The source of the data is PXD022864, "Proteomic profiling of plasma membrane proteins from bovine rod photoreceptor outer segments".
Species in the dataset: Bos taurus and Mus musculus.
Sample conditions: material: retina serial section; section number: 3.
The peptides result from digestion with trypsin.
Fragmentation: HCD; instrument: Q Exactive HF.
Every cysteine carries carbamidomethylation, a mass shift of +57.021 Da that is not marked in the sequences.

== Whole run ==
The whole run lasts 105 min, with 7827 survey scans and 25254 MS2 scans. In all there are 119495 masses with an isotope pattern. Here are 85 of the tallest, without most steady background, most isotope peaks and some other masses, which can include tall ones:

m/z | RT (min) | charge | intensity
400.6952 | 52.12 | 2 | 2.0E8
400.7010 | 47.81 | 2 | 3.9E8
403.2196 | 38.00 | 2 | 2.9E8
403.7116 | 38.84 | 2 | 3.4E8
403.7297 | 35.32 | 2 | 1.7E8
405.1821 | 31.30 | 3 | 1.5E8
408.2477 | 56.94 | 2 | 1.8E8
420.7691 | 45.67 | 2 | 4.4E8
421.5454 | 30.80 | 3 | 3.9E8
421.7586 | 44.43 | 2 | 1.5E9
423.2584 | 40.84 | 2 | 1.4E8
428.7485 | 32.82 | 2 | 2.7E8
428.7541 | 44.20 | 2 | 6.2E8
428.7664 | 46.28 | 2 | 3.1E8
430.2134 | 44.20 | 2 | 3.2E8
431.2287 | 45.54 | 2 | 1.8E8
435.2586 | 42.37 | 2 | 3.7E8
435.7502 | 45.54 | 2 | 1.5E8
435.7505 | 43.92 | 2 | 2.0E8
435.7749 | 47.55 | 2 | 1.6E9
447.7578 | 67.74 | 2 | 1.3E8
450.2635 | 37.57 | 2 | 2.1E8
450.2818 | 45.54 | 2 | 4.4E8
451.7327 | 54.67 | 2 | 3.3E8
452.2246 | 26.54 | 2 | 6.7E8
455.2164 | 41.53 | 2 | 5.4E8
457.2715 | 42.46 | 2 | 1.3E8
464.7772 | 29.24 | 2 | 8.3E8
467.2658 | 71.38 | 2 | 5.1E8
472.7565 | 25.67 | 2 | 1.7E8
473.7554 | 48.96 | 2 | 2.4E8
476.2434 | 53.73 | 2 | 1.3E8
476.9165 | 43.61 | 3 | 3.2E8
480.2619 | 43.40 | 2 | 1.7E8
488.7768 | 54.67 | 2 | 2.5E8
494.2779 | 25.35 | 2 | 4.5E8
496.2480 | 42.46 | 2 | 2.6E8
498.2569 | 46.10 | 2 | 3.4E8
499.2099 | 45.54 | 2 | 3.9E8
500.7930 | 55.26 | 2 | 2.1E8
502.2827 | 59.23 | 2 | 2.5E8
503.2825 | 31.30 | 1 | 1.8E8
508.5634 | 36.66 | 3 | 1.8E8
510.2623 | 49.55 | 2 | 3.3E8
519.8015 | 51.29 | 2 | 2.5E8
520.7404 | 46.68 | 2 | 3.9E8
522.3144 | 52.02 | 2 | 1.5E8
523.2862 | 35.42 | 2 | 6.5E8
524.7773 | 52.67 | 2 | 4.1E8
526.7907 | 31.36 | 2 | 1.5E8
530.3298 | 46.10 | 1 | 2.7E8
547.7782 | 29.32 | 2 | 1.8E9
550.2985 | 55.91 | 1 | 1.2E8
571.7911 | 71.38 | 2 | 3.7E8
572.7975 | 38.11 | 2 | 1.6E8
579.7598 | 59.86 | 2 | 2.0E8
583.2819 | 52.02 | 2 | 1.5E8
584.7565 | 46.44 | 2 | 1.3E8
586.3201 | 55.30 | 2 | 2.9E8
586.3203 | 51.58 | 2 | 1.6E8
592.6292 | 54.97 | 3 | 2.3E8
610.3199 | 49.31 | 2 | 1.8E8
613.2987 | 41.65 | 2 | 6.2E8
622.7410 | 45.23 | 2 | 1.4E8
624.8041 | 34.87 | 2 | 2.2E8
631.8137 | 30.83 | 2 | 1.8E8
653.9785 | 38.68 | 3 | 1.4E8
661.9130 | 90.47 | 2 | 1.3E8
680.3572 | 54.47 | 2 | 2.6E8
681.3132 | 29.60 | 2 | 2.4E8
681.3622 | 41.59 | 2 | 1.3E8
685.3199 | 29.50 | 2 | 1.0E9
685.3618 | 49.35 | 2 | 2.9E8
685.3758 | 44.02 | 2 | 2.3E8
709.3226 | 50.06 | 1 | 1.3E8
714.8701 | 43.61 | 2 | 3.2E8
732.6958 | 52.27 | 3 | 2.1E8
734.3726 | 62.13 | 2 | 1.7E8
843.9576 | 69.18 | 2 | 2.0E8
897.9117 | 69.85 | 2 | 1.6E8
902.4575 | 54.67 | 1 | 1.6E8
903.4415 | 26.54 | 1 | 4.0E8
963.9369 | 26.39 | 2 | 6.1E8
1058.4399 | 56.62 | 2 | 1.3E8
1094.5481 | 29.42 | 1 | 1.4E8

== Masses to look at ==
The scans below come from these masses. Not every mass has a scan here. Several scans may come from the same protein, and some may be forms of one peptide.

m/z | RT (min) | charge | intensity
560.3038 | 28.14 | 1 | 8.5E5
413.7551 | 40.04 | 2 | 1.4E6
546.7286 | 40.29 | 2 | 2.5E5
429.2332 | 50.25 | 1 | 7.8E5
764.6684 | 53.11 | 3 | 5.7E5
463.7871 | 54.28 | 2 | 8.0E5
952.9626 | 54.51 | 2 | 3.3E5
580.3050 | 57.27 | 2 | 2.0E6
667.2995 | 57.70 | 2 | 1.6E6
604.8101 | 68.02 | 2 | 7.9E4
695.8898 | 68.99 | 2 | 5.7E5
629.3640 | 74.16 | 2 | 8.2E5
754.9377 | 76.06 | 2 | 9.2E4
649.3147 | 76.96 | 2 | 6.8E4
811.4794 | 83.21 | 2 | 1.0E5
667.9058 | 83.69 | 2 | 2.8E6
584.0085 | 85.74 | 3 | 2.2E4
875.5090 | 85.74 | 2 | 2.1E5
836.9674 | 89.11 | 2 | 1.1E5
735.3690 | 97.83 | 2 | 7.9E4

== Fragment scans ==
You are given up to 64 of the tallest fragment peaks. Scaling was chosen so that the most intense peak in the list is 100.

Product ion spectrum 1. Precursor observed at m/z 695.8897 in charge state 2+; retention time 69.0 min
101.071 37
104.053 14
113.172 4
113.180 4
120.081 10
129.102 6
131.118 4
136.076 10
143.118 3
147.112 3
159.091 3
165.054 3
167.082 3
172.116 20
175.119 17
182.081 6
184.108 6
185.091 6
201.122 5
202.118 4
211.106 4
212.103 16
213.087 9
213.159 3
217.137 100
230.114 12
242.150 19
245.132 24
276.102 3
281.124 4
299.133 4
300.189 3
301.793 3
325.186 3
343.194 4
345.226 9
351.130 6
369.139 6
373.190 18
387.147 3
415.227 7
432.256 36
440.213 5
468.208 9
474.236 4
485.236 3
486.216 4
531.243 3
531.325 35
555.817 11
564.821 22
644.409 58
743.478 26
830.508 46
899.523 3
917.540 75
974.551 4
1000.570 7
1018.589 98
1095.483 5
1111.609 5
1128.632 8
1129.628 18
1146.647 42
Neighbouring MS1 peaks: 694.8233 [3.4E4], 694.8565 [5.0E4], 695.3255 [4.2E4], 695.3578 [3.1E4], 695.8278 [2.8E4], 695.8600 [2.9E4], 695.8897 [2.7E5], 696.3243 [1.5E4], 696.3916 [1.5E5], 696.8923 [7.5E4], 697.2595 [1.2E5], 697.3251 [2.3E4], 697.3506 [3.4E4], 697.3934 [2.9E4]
Marked peaks: 175.119 -> y1 +R, 345.226 -> y3 +GL, 432.256 -> y4 +S, 531.325 -> y5 +V, 644.409 -> y6 +L, 743.478 -> y7 +V, 830.508 -> y8 +S, 917.540 -> y9 +S, 1018.589 -> y10 +T, 1146.647 -> y11 +Q, 245.132 -> b2 +ML, 373.190 -> b3 +Q, 474.236 -> b4 +T, 415.227 -> y4-NH3, 899.523 -> y9-H2O, 1000.570 -> y10-H2O, 1128.632 -> y11-H2O, 1129.628 -> y11-NH3, 564.821 -> y11-H2O²⁺, 217.137 -> a2, 202.118 -> internal QT-CO, 212.103 -> internal QT-H2O, 213.159 -> internal VL, 230.114 -> internal QT, 242.150 -> internal LQ, 300.189 -> internal SVL, 101.071 -> Q immonium, 104.053 -> M immonium
Best candidate: MLQTSSVLVSGLR
Reliability: almost certain, 99%
Source protein: Ubiquitin-like modifier-activating enzyme 1 (Uba1, Q02053)

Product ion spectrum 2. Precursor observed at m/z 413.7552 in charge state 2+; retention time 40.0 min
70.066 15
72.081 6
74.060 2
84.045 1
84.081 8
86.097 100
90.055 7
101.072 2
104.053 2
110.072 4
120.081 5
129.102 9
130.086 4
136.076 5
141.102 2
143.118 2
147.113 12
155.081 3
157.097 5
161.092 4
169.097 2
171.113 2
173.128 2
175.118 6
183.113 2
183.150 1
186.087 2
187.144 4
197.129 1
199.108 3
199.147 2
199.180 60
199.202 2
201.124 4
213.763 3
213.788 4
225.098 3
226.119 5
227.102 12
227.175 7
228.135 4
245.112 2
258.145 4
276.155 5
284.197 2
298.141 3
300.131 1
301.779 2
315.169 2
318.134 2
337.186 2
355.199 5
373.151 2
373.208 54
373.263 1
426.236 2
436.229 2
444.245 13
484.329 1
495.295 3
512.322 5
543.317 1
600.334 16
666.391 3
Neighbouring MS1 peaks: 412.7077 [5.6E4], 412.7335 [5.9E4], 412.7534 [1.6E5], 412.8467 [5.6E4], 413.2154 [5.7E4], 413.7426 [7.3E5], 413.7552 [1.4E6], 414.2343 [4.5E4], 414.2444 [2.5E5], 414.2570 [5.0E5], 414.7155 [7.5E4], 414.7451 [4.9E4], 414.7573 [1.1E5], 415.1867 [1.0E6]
Marked peaks: 147.113 -> y1 +K, 276.155 -> y2 +E, 373.208 -> y3 +P, 444.245 -> y4 +A, 543.317 -> y5 +V, 600.334 -> y6 +G, 227.175 -> b2 +LI, 284.197 -> b3 +G, 129.102 -> y1-H2O, 130.086 -> y1-NH3, 258.145 -> y2-H2O, 355.199 -> y3-H2O, 426.236 -> y4-H2O, 199.180 -> a2, 141.102 -> internal AP-CO, 143.118 -> internal IG-CO, 157.097 -> internal GV, 169.097 -> internal AP, 171.113 -> internal IG, 199.108 -> internal PE-CO, 227.102 -> internal PE, 228.135 -> internal GVA, 298.141 -> internal APE, 70.066 -> P immonium, 72.081 -> V immonium, 84.045 -> E-H2O immonium, 84.081 -> K-NH3 immonium, 86.097 -> L/I immonium
Best candidate: LIGVAPEK
Reliability: highly likely, 90%
Other candidates: LLGVAPEK (less likely, 10%)
Leucine and isoleucine cannot be told apart here.
Source protein: Electrogenic aspartate/glutamate antiporter SLC25A12, mitochondrial (Slc25a12, Q8BH59) (or a close relative)

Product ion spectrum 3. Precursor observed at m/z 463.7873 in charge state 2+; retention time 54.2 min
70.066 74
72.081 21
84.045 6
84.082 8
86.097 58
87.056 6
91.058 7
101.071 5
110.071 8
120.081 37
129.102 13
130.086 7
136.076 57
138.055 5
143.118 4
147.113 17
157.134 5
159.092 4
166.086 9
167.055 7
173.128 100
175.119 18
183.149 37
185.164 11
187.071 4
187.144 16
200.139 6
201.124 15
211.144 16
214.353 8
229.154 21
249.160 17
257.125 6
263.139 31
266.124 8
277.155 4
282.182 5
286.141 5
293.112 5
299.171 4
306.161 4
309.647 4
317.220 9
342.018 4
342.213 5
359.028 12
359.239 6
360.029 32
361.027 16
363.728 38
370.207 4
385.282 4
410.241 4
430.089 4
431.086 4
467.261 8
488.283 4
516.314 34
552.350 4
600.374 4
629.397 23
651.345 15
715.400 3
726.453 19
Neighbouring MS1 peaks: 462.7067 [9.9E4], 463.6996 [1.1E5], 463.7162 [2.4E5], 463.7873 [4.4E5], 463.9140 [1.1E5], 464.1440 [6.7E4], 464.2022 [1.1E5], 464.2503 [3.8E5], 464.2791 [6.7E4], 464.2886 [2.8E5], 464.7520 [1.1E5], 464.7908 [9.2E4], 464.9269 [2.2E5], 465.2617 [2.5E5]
Marked peaks: 147.113 -> y1 +K, 317.220 -> y3 +GI, 516.314 -> y5 +AQ, 629.397 -> y6 +L, 726.453 -> y7 +P, 363.728 -> y7²⁺, 201.124 -> b2 +SL, 129.102 -> y1-H2O, 130.086 -> y1-NH3, 173.128 -> a2, 183.149 -> internal LP-CO, 211.144 -> internal LP, 257.125 -> internal AQG, 282.182 -> internal PLA, 299.171 -> internal QGI, 370.207 -> internal LAQG, 410.241 -> internal PLAQ, 467.261 -> internal PLAQG, 70.066 -> P immonium, 84.045 -> Q-NH3 immonium, 84.082 -> K-NH3 immonium, 86.097 -> L/I immonium, 101.071 -> Q immonium
Best candidate: SLPLAQGIK
Reliability: almost certain, 98%
Source protein: Alpha-aminoadipic semialdehyde dehydrogenase (Aldh7a1, Q9DBF1)

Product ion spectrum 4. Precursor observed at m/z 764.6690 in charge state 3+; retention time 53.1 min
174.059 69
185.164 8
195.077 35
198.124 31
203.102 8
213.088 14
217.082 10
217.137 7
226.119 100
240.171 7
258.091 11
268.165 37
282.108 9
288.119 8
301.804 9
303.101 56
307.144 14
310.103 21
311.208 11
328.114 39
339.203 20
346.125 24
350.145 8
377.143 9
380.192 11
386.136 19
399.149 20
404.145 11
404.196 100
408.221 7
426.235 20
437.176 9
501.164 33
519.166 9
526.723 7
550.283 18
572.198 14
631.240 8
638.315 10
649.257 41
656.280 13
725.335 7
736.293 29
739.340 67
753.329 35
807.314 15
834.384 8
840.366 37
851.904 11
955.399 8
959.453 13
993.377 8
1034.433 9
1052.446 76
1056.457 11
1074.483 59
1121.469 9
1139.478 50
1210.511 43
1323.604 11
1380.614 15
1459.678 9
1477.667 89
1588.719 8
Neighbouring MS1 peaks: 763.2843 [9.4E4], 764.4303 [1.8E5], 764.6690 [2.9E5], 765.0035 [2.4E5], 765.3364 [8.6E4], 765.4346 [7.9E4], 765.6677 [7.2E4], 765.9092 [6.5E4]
Marked peaks: 307.144 -> y2 +CK, 404.196 -> y3 +P, 656.280 -> y5 +HD, 753.329 -> y6 +P, 840.366 -> y7 +S, 955.399 -> y8 +D, 1052.446 -> y9 +P, 526.723 -> y9²⁺, 1139.478 -> y10 +S, 1210.511 -> y11 +A, 1323.604 -> y12 +L, 1380.614 -> y13 +G, 1477.667 -> y14 +P, 739.340 -> y14²⁺, 851.904 -> y16²⁺ +PQ, 174.059 -> b1 +[Acetyl]-M, 303.101 -> b2 +E, 404.145 -> b3 +T, 519.166 -> b4 +D, 1034.433 -> y9-H2O, 1121.469 -> y10-H2O, 1459.678 -> y14-H2O, 1588.719 -> y15-NH3, 386.136 -> b3-H2O, 501.164 -> b4-H2O, 572.198 -> b5-H2O, 198.124 -> internal PQ-CO, 213.088 -> internal PD, 217.082 -> internal TD, 226.119 -> internal PQ, 258.091 -> internal PC, 268.165 -> internal PGL, 288.119 -> internal TDA, 328.114 -> internal ETD-H2O, 339.203 -> internal PGLA, 346.125 -> internal ETD, 350.145 -> internal PHD, 380.192 -> internal PQPG, 426.235 -> internal PGLAS, 437.176 -> internal DSPH, 649.257 -> internal PDSPHD
Best candidate: [Acetyl]-METDAPQPGLASPDSPHDPCK
Reliability: almost certain, 99%
Source protein: RNA-binding protein Musashi homolog 1 (Msi1, Q61474)

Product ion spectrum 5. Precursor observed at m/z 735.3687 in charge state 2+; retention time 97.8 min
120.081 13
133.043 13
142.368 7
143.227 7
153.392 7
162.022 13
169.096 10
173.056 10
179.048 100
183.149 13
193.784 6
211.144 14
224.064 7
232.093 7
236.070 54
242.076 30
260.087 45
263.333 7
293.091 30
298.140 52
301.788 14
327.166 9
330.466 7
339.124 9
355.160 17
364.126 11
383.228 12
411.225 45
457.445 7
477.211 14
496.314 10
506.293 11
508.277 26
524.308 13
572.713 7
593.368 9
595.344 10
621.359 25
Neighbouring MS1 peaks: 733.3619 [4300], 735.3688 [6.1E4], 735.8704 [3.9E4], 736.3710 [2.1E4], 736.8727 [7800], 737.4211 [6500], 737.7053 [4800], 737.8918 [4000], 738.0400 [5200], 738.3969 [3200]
Marked peaks: 179.048 -> y1 +C, 236.070 -> y2 +G, 293.091 -> y3 +G, 364.126 -> y4 +A, 477.211 -> y5 +L, 173.056 -> b2 +DG, 260.087 -> b3 +S, 242.076 -> b3-H2O, 355.160 -> b4-H2O, 232.093 -> a3, 169.096 -> internal PA, 183.149 -> internal IP-CO, 211.144 -> internal IP, 298.140 -> internal PAE, 411.225 -> internal LPAE, 508.277 -> internal PLPAE, 524.308 -> internal PAEIL, 595.344 -> internal PAEILA, 621.359 -> internal PLPAEI, 133.043 -> C(cam) immonium
Best candidate: DGSIPLPAEILAGGC
Reliability: almost certain, 99%
Source protein: Electrogenic aspartate/glutamate antiporter SLC25A12, mitochondrial (Slc25a12, Q8BH59)

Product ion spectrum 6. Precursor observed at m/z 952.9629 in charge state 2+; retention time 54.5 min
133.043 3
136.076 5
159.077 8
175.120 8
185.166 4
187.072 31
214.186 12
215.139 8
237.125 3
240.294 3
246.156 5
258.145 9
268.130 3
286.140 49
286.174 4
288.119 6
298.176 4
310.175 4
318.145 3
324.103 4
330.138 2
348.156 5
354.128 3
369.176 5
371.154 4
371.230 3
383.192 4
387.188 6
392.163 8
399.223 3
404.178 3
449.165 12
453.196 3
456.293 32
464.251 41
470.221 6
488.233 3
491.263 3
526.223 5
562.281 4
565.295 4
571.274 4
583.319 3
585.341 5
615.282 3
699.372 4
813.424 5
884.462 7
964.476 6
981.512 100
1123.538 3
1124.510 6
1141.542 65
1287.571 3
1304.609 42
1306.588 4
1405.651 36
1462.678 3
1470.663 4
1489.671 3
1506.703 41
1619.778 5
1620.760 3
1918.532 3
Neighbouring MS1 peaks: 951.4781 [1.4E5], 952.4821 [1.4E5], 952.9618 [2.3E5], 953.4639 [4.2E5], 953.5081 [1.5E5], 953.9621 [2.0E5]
Marked peaks: 175.120 -> y1 +R, 246.156 -> y2 +A, 456.293 -> y4 +PI, 585.341 -> y5 +E, 699.372 -> y6 +N, 813.424 -> y7 +N, 884.462 -> y8 +A, 981.512 -> y9 +P, 491.263 -> y9²⁺, 1141.542 -> y10 +C, 571.274 -> y10²⁺, 1304.609 -> y11 +Y, 1405.651 -> y12 +T, 1506.703 -> y13 +T, 1619.778 -> y14 +I, 187.072 -> b2 +GE, 286.140 -> b3 +V, 399.223 -> b4 +I, 964.476 -> y9-NH3, 1123.538 -> y10-H2O, 1124.510 -> y10-NH3, 1287.571 -> y11-NH3, 1489.671 -> y13-NH3, 268.130 -> b3-H2O, 159.077 -> a2, 258.145 -> a3, 371.230 -> a4, 215.139 -> internal IT, 324.103 -> internal YC, 526.223 -> internal PANNE, 133.043 -> C(cam) immonium, 136.076 -> Y immonium
Best candidate: GEVITTYCPANNEPIAR
Reliability: almost certain, 99%
Source protein: Alpha-aminoadipic semialdehyde dehydrogenase (Aldh7a1, Q9DBF1)

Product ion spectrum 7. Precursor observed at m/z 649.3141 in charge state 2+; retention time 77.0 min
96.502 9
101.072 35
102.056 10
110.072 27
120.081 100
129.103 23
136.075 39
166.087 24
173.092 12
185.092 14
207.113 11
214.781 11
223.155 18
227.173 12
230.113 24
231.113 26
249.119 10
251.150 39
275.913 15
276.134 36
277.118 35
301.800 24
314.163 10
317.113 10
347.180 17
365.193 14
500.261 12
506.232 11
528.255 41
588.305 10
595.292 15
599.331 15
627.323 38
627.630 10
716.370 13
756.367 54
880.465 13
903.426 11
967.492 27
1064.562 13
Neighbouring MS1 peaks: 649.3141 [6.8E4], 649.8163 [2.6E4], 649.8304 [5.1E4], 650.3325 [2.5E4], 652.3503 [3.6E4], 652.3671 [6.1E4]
Marked peaks: 166.087 -> y1 +F, 251.150 -> b2 +HL, 365.193 -> b3 +N, 528.255 -> b4 +Y, 627.323 -> b5 +V, 314.163 -> b5²⁺, 756.367 -> b6 +E, 903.426 -> b7 +F, 276.134 -> y2-H2O, 277.118 -> y2-NH3, 347.180 -> b3-H2O, 223.155 -> a2, 500.261 -> a4, 599.331 -> a5, 230.113 -> internal TQ, 101.072 -> Q immonium, 102.056 -> E immonium, 110.072 -> H immonium, 120.081 -> F immonium, 136.075 -> Y immonium
Best candidate: HLNYVEFTQF
Reliability: almost certain, 99%
Source protein: Electrogenic aspartate/glutamate antiporter SLC25A12, mitochondrial (Slc25a12, Q8BH59)

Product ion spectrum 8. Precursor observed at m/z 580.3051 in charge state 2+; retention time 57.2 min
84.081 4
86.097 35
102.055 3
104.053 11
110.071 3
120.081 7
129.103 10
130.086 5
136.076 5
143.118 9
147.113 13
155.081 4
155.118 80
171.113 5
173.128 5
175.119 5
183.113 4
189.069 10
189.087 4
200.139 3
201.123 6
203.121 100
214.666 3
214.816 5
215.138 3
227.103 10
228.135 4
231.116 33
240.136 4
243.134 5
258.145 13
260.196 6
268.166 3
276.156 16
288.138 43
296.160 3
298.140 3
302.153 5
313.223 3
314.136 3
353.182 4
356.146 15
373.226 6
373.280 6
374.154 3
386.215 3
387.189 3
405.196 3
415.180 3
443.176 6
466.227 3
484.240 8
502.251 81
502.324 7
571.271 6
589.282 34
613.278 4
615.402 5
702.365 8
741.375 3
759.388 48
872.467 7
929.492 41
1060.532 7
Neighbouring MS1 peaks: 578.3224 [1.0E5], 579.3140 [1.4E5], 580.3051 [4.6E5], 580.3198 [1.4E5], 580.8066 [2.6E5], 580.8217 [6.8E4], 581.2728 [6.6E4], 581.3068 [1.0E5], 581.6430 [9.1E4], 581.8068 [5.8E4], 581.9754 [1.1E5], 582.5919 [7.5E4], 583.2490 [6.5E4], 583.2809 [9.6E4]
Marked peaks: 147.113 -> y1 +K, 276.156 -> y2 +E, 405.196 -> y3 +E, 502.251 -> y4 +P, 589.282 -> y5 +S, 702.365 -> y6 +L, 759.388 -> y7 +G, 872.467 -> y8 +L, 929.492 -> y9 +G, 1060.532 -> y10 +M, 231.116 -> b2 +VM, 288.138 -> b3 +G, 129.103 -> y1-H2O, 130.086 -> y1-NH3, 258.145 -> y2-H2O, 387.189 -> y3-H2O, 484.240 -> y4-H2O, 571.271 -> y5-H2O, 741.375 -> y7-H2O, 203.121 -> a2, 143.118 -> internal GL-CO, 171.113 -> internal GL, 173.128 -> internal LS-CO, 183.113 -> internal LS-H2O, 189.069 -> internal MG, 201.123 -> internal LS, 227.103 -> internal PE, 228.135 -> internal GLG, 302.153 -> internal MGL, 314.136 -> internal SPE, 356.146 -> internal PEE, 443.176 -> internal SPEE, 84.081 -> K-NH3 immonium, 86.097 -> L/I immonium, 102.055 -> E immonium, 104.053 -> M immonium
Best candidate: VMGLGLSPEEK
Reliability: almost certain, 99%
Source protein: Apoptosis-inducing factor 1, mitochondrial (Aifm1, Q9Z0X1)

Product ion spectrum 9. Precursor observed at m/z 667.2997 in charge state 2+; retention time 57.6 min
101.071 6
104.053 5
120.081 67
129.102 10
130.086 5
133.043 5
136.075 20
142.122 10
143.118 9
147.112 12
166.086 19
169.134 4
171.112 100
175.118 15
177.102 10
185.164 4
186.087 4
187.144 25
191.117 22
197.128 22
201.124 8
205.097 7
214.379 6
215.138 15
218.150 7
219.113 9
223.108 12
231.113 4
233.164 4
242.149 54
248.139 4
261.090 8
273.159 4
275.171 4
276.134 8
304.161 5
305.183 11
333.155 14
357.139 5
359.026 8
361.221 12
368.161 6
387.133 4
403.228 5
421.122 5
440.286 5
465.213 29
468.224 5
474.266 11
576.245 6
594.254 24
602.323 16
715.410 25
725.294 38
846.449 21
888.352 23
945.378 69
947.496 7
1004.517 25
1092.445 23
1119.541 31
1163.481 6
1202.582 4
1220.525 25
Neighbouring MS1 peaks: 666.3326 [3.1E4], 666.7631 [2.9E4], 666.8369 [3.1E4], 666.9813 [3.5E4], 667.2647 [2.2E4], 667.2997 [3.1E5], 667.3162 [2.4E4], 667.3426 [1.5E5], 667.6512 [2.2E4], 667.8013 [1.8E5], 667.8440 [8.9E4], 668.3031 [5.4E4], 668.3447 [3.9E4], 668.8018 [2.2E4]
Marked peaks: 147.112 -> y1 +K, 218.150 -> y2 +A, 305.183 -> y3 +S, 465.213 -> y4 +C, 594.254 -> y5 +E, 725.294 -> y6 +M, 888.352 -> y7 +Y, 945.378 -> y8 +G, 1092.445 -> y9 +F, 1163.481 -> y10 +A, 171.112 -> b2 +IG, 242.149 -> b3 +A, 129.102 -> y1-H2O, 130.086 -> y1-NH3, 201.124 -> y2-NH3, 576.245 -> y5-H2O, 143.118 -> a2, 177.102 -> internal FG-CO, 191.117 -> internal AF-CO, 205.097 -> internal FG, 219.113 -> internal AF, 261.090 -> internal ME, 276.134 -> internal GAF, 333.155 -> internal GAFG, 368.161 -> internal FGY, 421.122 -> internal MEC, 104.053 -> M immonium, 120.081 -> F immonium, 133.043 -> C(cam) immonium, 136.075 -> Y immonium
Best candidate: IGAFGYMECSAK
Reliability: almost certain, 99%
Source protein: Transforming protein RhoA (Rhoa, Q9QUI0)

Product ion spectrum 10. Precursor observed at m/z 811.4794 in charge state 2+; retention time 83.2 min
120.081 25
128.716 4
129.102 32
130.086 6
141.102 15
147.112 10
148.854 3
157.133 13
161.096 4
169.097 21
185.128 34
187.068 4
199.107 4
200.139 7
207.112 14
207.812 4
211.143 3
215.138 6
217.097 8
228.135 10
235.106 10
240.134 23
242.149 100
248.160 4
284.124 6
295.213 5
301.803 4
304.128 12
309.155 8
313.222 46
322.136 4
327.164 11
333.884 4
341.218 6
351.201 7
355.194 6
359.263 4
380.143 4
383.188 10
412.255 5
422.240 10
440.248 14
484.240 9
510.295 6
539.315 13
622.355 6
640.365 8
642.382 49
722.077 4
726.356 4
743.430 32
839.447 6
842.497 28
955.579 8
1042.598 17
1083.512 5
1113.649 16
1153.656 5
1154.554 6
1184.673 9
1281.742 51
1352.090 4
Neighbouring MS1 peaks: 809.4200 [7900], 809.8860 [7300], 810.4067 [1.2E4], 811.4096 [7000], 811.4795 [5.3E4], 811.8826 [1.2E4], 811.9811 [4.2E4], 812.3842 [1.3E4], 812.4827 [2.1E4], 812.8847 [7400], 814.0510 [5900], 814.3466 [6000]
Marked peaks: 147.112 -> y1 +K, 359.263 -> y3 +VI, 642.382 -> y6 +PAD, 743.430 -> y7 +T, 842.497 -> y8 +V, 955.579 -> y9 +L, 1113.649 -> y11 +AS, 1184.673 -> y12 +A, 1281.742 -> y13 +P, 185.128 -> b2 +LA, 242.149 -> b3 +G, 341.218 -> b4 +V, 129.102 -> y1-H2O, 130.086 -> y1-NH3, 157.133 -> a2, 313.222 -> a4, 141.102 -> internal PA-CO, 169.097 -> internal PA, 199.107 -> internal TP, 228.135 -> internal AGV, 240.134 -> internal PAA, 284.124 -> internal PAD, 327.164 -> internal PAAS, 440.248 -> internal PAASL, 539.315 -> internal PAASLV
Best candidate: LAGVPAASLVTPADVIK
Reliability: almost certain, 99%
Source protein: Electrogenic aspartate/glutamate antiporter SLC25A12, mitochondrial (Slc25a12, Q8BH59)

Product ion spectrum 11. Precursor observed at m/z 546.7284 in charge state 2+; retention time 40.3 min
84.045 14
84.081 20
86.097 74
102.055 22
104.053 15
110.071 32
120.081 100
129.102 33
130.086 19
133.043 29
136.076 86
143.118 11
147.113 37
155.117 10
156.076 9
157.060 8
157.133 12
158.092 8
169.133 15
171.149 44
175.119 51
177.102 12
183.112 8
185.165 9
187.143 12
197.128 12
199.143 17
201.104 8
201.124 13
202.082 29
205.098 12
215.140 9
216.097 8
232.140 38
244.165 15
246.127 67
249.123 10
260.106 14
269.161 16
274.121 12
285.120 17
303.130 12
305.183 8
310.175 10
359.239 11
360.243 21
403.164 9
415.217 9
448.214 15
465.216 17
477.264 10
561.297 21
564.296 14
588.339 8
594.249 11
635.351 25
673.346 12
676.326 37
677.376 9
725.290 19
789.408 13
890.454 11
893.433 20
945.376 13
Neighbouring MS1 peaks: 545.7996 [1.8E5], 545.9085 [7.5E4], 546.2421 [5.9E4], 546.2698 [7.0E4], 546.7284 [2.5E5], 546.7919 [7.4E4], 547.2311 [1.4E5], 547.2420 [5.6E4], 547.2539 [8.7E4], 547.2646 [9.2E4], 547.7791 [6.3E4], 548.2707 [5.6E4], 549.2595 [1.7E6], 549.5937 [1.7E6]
Against scan 9, the neutral mass is about 241.14 Da lighter. Recurring here: that scan's y1, y3, y4, y5, y6 and y8.
Marked peaks: 147.113 -> y1 +K, 305.183 -> y3 +SA, 465.216 -> y4 +C, 594.249 -> y5 +E, 725.290 -> y6 +M, 945.376 -> y8 +GY, 205.098 -> b2 +FG, 129.102 -> y1-H2O, 130.086 -> y1-NH3, 201.124 -> y2-NH3, 177.102 -> a2, 84.045 -> E-H2O immonium, 84.081 -> K-NH3 immonium, 102.055 -> E immonium, 104.053 -> M immonium, 120.081 -> F immonium, 133.043 -> C(cam) immonium, 136.076 -> Y immonium
Best candidate: FGYMECSAK
Reliability: highly likely, 95%
Source protein: Transforming protein RhoA (Rhoa, Q9QUI0)

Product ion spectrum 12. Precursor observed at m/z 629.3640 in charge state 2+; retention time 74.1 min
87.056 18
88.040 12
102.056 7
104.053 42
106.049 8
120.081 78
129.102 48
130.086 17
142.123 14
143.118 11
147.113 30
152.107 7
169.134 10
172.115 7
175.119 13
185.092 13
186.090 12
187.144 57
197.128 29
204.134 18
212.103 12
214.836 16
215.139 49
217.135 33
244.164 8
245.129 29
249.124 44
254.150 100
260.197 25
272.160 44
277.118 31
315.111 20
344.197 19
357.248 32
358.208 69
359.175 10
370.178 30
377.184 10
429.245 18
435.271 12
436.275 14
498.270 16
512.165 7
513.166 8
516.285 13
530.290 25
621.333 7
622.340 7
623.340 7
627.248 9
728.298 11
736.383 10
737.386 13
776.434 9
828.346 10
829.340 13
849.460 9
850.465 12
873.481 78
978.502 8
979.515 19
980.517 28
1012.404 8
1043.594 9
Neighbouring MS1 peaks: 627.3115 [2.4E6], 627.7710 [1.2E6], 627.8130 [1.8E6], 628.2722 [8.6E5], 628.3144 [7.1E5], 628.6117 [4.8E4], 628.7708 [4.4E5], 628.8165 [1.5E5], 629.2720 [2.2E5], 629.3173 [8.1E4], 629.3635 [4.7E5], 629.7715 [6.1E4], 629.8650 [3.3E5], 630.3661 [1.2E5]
Marked peaks: 147.113 -> y1 +K, 358.208 -> y3 +PN, 429.245 -> y4 +A, 530.290 -> y5 +T, 776.434 -> y7 +FV, 873.481 -> y8 +P, 1043.594 -> y10 +GL, 215.139 -> b2 +LT, 272.160 -> b3 +G, 129.102 -> y1-H2O, 130.086 -> y1-NH3, 197.128 -> b2-H2O, 254.150 -> b3-H2O, 187.144 -> a2, 244.164 -> a3, 212.103 -> internal PN, 217.135 -> internal PF-CO, 245.129 -> internal PF, 344.197 -> internal PFV, 516.285 -> internal PFVTA, 87.056 -> N immonium, 120.081 -> F immonium
Best candidate: LTGLPFVTAPNK
Reliability: almost certain, 99%
Source protein: Fumarate hydratase, mitochondrial (Fh, P97807)

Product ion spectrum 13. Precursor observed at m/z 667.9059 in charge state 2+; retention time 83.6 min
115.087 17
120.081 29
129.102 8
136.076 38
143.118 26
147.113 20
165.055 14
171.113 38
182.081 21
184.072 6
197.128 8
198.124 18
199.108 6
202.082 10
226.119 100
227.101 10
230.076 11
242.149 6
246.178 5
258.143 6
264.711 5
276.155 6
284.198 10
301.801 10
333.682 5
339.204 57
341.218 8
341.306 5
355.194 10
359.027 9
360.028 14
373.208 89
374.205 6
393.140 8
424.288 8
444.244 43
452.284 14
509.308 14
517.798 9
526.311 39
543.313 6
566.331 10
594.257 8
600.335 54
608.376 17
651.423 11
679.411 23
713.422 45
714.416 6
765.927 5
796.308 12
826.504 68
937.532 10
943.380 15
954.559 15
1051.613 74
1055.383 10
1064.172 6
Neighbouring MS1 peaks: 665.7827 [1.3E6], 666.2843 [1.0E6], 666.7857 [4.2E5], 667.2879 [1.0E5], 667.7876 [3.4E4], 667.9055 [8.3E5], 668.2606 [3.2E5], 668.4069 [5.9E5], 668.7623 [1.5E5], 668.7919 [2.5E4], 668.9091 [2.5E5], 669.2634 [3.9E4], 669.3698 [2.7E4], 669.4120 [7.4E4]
Against scan 2, this peptide measures about 508.30 Da heavier. Shared peaks include that scan's y1, y2, y3, y4, y5 and y6.
Marked peaks: 147.113 -> y1 +K, 276.155 -> y2 +E, 373.208 -> y3 +P, 444.244 -> y4 +A, 543.313 -> y5 +V, 600.335 -> y6 +G, 713.422 -> y7 +I, 826.504 -> y8 +L, 954.559 -> y9 +Q, 1051.613 -> y10 +P, 526.311 -> y10²⁺, 171.113 -> b2 +GL, 284.198 -> b3 +I, 509.308 -> b5 +PQ, 129.102 -> y1-H2O, 258.143 -> y2-H2O, 355.194 -> y3-H2O, 937.532 -> y9-NH3, 517.798 -> y10-NH3²⁺, 143.118 -> a2, 198.124 -> internal PQ-CO, 199.108 -> internal PE-CO, 226.119 -> internal PQ, 227.101 -> internal PE, 242.149 -> internal QL, 339.204 -> internal IPQ, 341.218 -> internal IGVA, 452.284 -> internal LIPQ, 608.376 -> internal PQLIGV
Best candidate: GLIPQLIGVAPEK
Reliability: more likely than not, 70%
Other candidates: GLLPQLLGVAPEK (less likely, 30%)
Leucine and isoleucine cannot be told apart here.
Source protein: Electrogenic aspartate/glutamate antiporter SLC25A12, mitochondrial (Slc25a12, Q8BH59) (or a close relative)

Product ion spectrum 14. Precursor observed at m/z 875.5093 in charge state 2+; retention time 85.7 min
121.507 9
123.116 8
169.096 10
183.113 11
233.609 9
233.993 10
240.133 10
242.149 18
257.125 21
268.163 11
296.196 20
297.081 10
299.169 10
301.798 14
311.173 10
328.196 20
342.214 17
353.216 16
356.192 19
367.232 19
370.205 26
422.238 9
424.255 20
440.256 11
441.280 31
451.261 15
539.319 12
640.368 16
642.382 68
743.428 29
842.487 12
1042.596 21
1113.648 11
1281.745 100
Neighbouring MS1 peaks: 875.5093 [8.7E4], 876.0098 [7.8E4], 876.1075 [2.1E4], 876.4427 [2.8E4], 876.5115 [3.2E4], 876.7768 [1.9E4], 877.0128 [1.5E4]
Compared with scan 10, this peptide measures about 128.06 Da heavier. The peaks in common include scan 10's y6, y7, y8, y11 and y13. Moved by the same mass: that scan's b3 to 370.205 (b5 here).
Marked peaks: 642.382 -> y6, 743.428 -> y7 +T, 842.487 -> y8 +V, 1042.596 -> y10 +SL, 1113.648 -> y11 +A, 1281.745 -> y13 +PA, 242.149 -> b3 +GAL, 370.205 -> b5 +AG, 451.261 -> b6-H2O, 342.214 -> a5, 169.096 -> internal PA, 240.133 -> internal PAA, 268.163 -> internal VPA, 539.319 -> internal PAASLV
Best candidate: GALAGVPAASLVTPADVIK
Reliability: highly likely, 90%
Source protein: Electrogenic aspartate/glutamate antiporter SLC25A12, mitochondrial (Slc25a12, Q8BH59)

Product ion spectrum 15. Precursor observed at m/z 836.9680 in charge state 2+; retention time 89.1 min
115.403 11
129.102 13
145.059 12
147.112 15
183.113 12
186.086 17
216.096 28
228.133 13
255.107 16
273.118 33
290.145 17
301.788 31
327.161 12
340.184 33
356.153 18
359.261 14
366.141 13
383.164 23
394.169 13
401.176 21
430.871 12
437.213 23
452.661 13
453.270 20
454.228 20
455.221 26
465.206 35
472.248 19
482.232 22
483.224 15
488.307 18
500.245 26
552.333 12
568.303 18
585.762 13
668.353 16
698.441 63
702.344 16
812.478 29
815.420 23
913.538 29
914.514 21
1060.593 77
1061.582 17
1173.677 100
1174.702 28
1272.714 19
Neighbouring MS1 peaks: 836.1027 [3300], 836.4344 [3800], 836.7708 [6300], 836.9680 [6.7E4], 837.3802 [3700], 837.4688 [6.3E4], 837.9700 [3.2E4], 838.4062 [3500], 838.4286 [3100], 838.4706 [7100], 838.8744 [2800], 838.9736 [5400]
Marked peaks: 147.112 -> y1 +K, 359.261 -> y3 +IV, 488.307 -> y4 +E, 698.441 -> y6 +PL, 812.478 -> y7 +N, 913.538 -> y8 +T, 1060.593 -> y9 +F, 1173.677 -> y10 +I, 186.086 -> b3 +AGG, 273.118 -> b4 +S, 401.176 -> b5 +Q, 500.245 -> b6 +V, 129.102 -> y1-H2O, 255.107 -> b4-H2O, 383.164 -> b5-H2O, 482.232 -> b6-H2O, 483.224 -> b6-NH3, 472.248 -> a6, 145.059 -> internal GS, 216.096 -> internal SQ, 228.133 -> internal QV, 340.184 -> internal PLE, 453.270 -> internal PLEI, 454.228 -> internal NPLE, 552.333 -> internal PLEIV
Best candidate: AGGSQVIFTNPLEIVK
Reliability: almost certain, 99%
Source protein: Electrogenic aspartate/glutamate antiporter SLC25A12, mitochondrial (Slc25a12, Q8BH59) (or a close relative)

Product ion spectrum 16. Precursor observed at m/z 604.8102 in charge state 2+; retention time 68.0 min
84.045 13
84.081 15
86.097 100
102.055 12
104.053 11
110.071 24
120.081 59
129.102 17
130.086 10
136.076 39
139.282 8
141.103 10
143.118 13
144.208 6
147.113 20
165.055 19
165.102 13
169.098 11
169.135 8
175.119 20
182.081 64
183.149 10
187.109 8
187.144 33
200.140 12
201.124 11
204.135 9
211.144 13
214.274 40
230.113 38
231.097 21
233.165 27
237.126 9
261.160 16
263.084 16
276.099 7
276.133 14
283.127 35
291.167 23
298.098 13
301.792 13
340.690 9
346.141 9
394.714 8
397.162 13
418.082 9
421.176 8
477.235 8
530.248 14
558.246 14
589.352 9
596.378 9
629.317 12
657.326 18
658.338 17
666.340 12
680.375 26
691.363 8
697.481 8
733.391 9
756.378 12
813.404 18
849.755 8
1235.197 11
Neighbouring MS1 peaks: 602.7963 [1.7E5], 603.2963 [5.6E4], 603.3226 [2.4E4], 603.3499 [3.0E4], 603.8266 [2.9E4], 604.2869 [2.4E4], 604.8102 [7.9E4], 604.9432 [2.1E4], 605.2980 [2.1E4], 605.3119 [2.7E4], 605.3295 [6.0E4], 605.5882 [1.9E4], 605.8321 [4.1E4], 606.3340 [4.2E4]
Marked peaks: 182.081 -> y1 +Y, 283.127 -> y2 +T, 394.714 -> y7²⁺, 261.160 -> b2 +FI, 558.246 -> b4 +CH, 657.326 -> b5 +V, 756.378 -> b6 +V, 813.404 -> b7 +G, 233.165 -> a2, 530.248 -> a4, 629.317 -> a5, 397.162 -> internal CHV, 86.097 -> L/I immonium, 110.071 -> H immonium, 120.081 -> F immonium, 136.076 -> Y immonium
Best candidate: FICHVVGITY
Reliability: almost certain, 99%
Source protein: Eukaryotic translation initiation factor 3 subunit K (Eif3k, Q9DBZ5)

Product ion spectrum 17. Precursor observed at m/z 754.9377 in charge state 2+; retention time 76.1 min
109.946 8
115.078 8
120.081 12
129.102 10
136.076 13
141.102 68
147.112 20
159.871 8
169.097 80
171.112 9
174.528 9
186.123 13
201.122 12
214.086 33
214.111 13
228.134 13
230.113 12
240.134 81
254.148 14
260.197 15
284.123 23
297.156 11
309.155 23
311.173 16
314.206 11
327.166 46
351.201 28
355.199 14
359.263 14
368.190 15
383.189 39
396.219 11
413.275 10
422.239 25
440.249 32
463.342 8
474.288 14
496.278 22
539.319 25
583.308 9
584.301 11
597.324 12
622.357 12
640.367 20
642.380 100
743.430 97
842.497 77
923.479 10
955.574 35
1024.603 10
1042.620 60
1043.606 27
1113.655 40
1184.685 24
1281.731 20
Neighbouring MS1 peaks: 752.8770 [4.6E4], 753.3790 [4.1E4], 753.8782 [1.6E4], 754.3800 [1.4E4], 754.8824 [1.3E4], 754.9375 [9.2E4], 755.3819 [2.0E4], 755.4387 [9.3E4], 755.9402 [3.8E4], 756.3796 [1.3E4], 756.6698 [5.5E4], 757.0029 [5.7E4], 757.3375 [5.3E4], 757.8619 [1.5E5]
Against scan 10, this peptide measures about 113.08 Da lighter. Recurring here: scan 10's y3, y6, y7, y8, y9, y11, y12 and y13. Shifted by that mass: scan 10's b4 to 228.134 (b3 here).
Marked peaks: 147.112 -> y1 +K, 260.197 -> y2 +I, 359.263 -> y3 +V, 474.288 -> y4 +D, 642.380 -> y6 +PA, 743.430 -> y7 +T, 842.497 -> y8 +V, 955.574 -> y9 +L, 1042.620 -> y10 +S, 1113.655 -> y11 +A, 1184.685 -> y12 +A, 1281.731 -> y13 +P, 228.134 -> b3 +AGV, 396.219 -> b5 +PA, 129.102 -> y1-H2O, 1024.603 -> y10-H2O, 230.113 -> internal AAS, 240.134 -> internal PAA, 254.148 -> internal GVP, 284.123 -> internal PAD, 314.206 -> internal LVT, 327.166 -> internal PAAS, 383.189 -> internal PADV, 440.249 -> internal PAASL, 496.278 -> internal PADVI, 539.319 -> internal PAASLV
Best candidate: AGVPAASLVTPADVIK
Reliability: almost certain, 99%
Source protein: Electrogenic aspartate/glutamate antiporter SLC25A12, mitochondrial (Slc25a12, Q8BH59)

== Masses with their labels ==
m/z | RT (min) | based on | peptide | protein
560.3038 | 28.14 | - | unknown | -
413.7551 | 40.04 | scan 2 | LIGVAPEK | Slc25a12 (or a close relative)
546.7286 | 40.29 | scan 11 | FGYMECSAK | Rhoa
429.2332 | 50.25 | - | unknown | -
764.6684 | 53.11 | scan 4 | [Acetyl]-METDAPQPGLASPDSPHDPCK | Msi1
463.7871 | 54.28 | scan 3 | SLPLAQGIK | Aldh7a1
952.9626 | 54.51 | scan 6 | GEVITTYCPANNEPIAR | Aldh7a1
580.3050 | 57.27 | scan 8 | VMGLGLSPEEK | Aifm1
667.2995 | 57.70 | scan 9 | IGAFGYMECSAK | Rhoa
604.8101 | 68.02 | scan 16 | FICHVVGITY | Eif3k
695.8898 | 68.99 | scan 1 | MLQTSSVLVSGLR | Uba1
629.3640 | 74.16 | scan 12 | LTGLPFVTAPNK | Fh
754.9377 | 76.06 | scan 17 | AGVPAASLVTPADVIK | Slc25a12
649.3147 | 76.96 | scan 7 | HLNYVEFTQF | Slc25a12
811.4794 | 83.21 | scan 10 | LAGVPAASLVTPADVIK | Slc25a12
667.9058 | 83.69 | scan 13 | GLIPQLIGVAPEK (I or L uncertain) | Slc25a12 (or a close relative)
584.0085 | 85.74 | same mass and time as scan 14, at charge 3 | GALAGVPAASLVTPADVIK | Slc25a12
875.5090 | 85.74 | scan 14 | GALAGVPAASLVTPADVIK | Slc25a12
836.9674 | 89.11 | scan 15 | AGGSQVIFTNPLEIVK | Slc25a12 (or a close relative)
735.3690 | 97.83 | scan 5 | DGSIPLPAEILAGGC | Slc25a12

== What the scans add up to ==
- Scans 2, 5, 7, 10, 13, 14, 15 and 17: 8 peptides of Electrogenic aspartate/glutamate antiporter SLC25A12, mitochondrial (Slc25a12, Q8BH59). These scans cover residues 144-153, 391-403, 421-451 and 525-543 of its 677 residues. 3 of the peptides could also come from a close relative.
- Scans 3 and 6: 2 peptides of Alpha-aminoadipic semialdehyde dehydrogenase (Aldh7a1, Q9DBF1). These scans cover residues 63-79 and 529-537 of its 539 residues.
- Scans 9 and 11: 2 peptides of Transforming protein RhoA (Rhoa, Q9QUI0). These scans cover residues 151-162 of its 193 residues.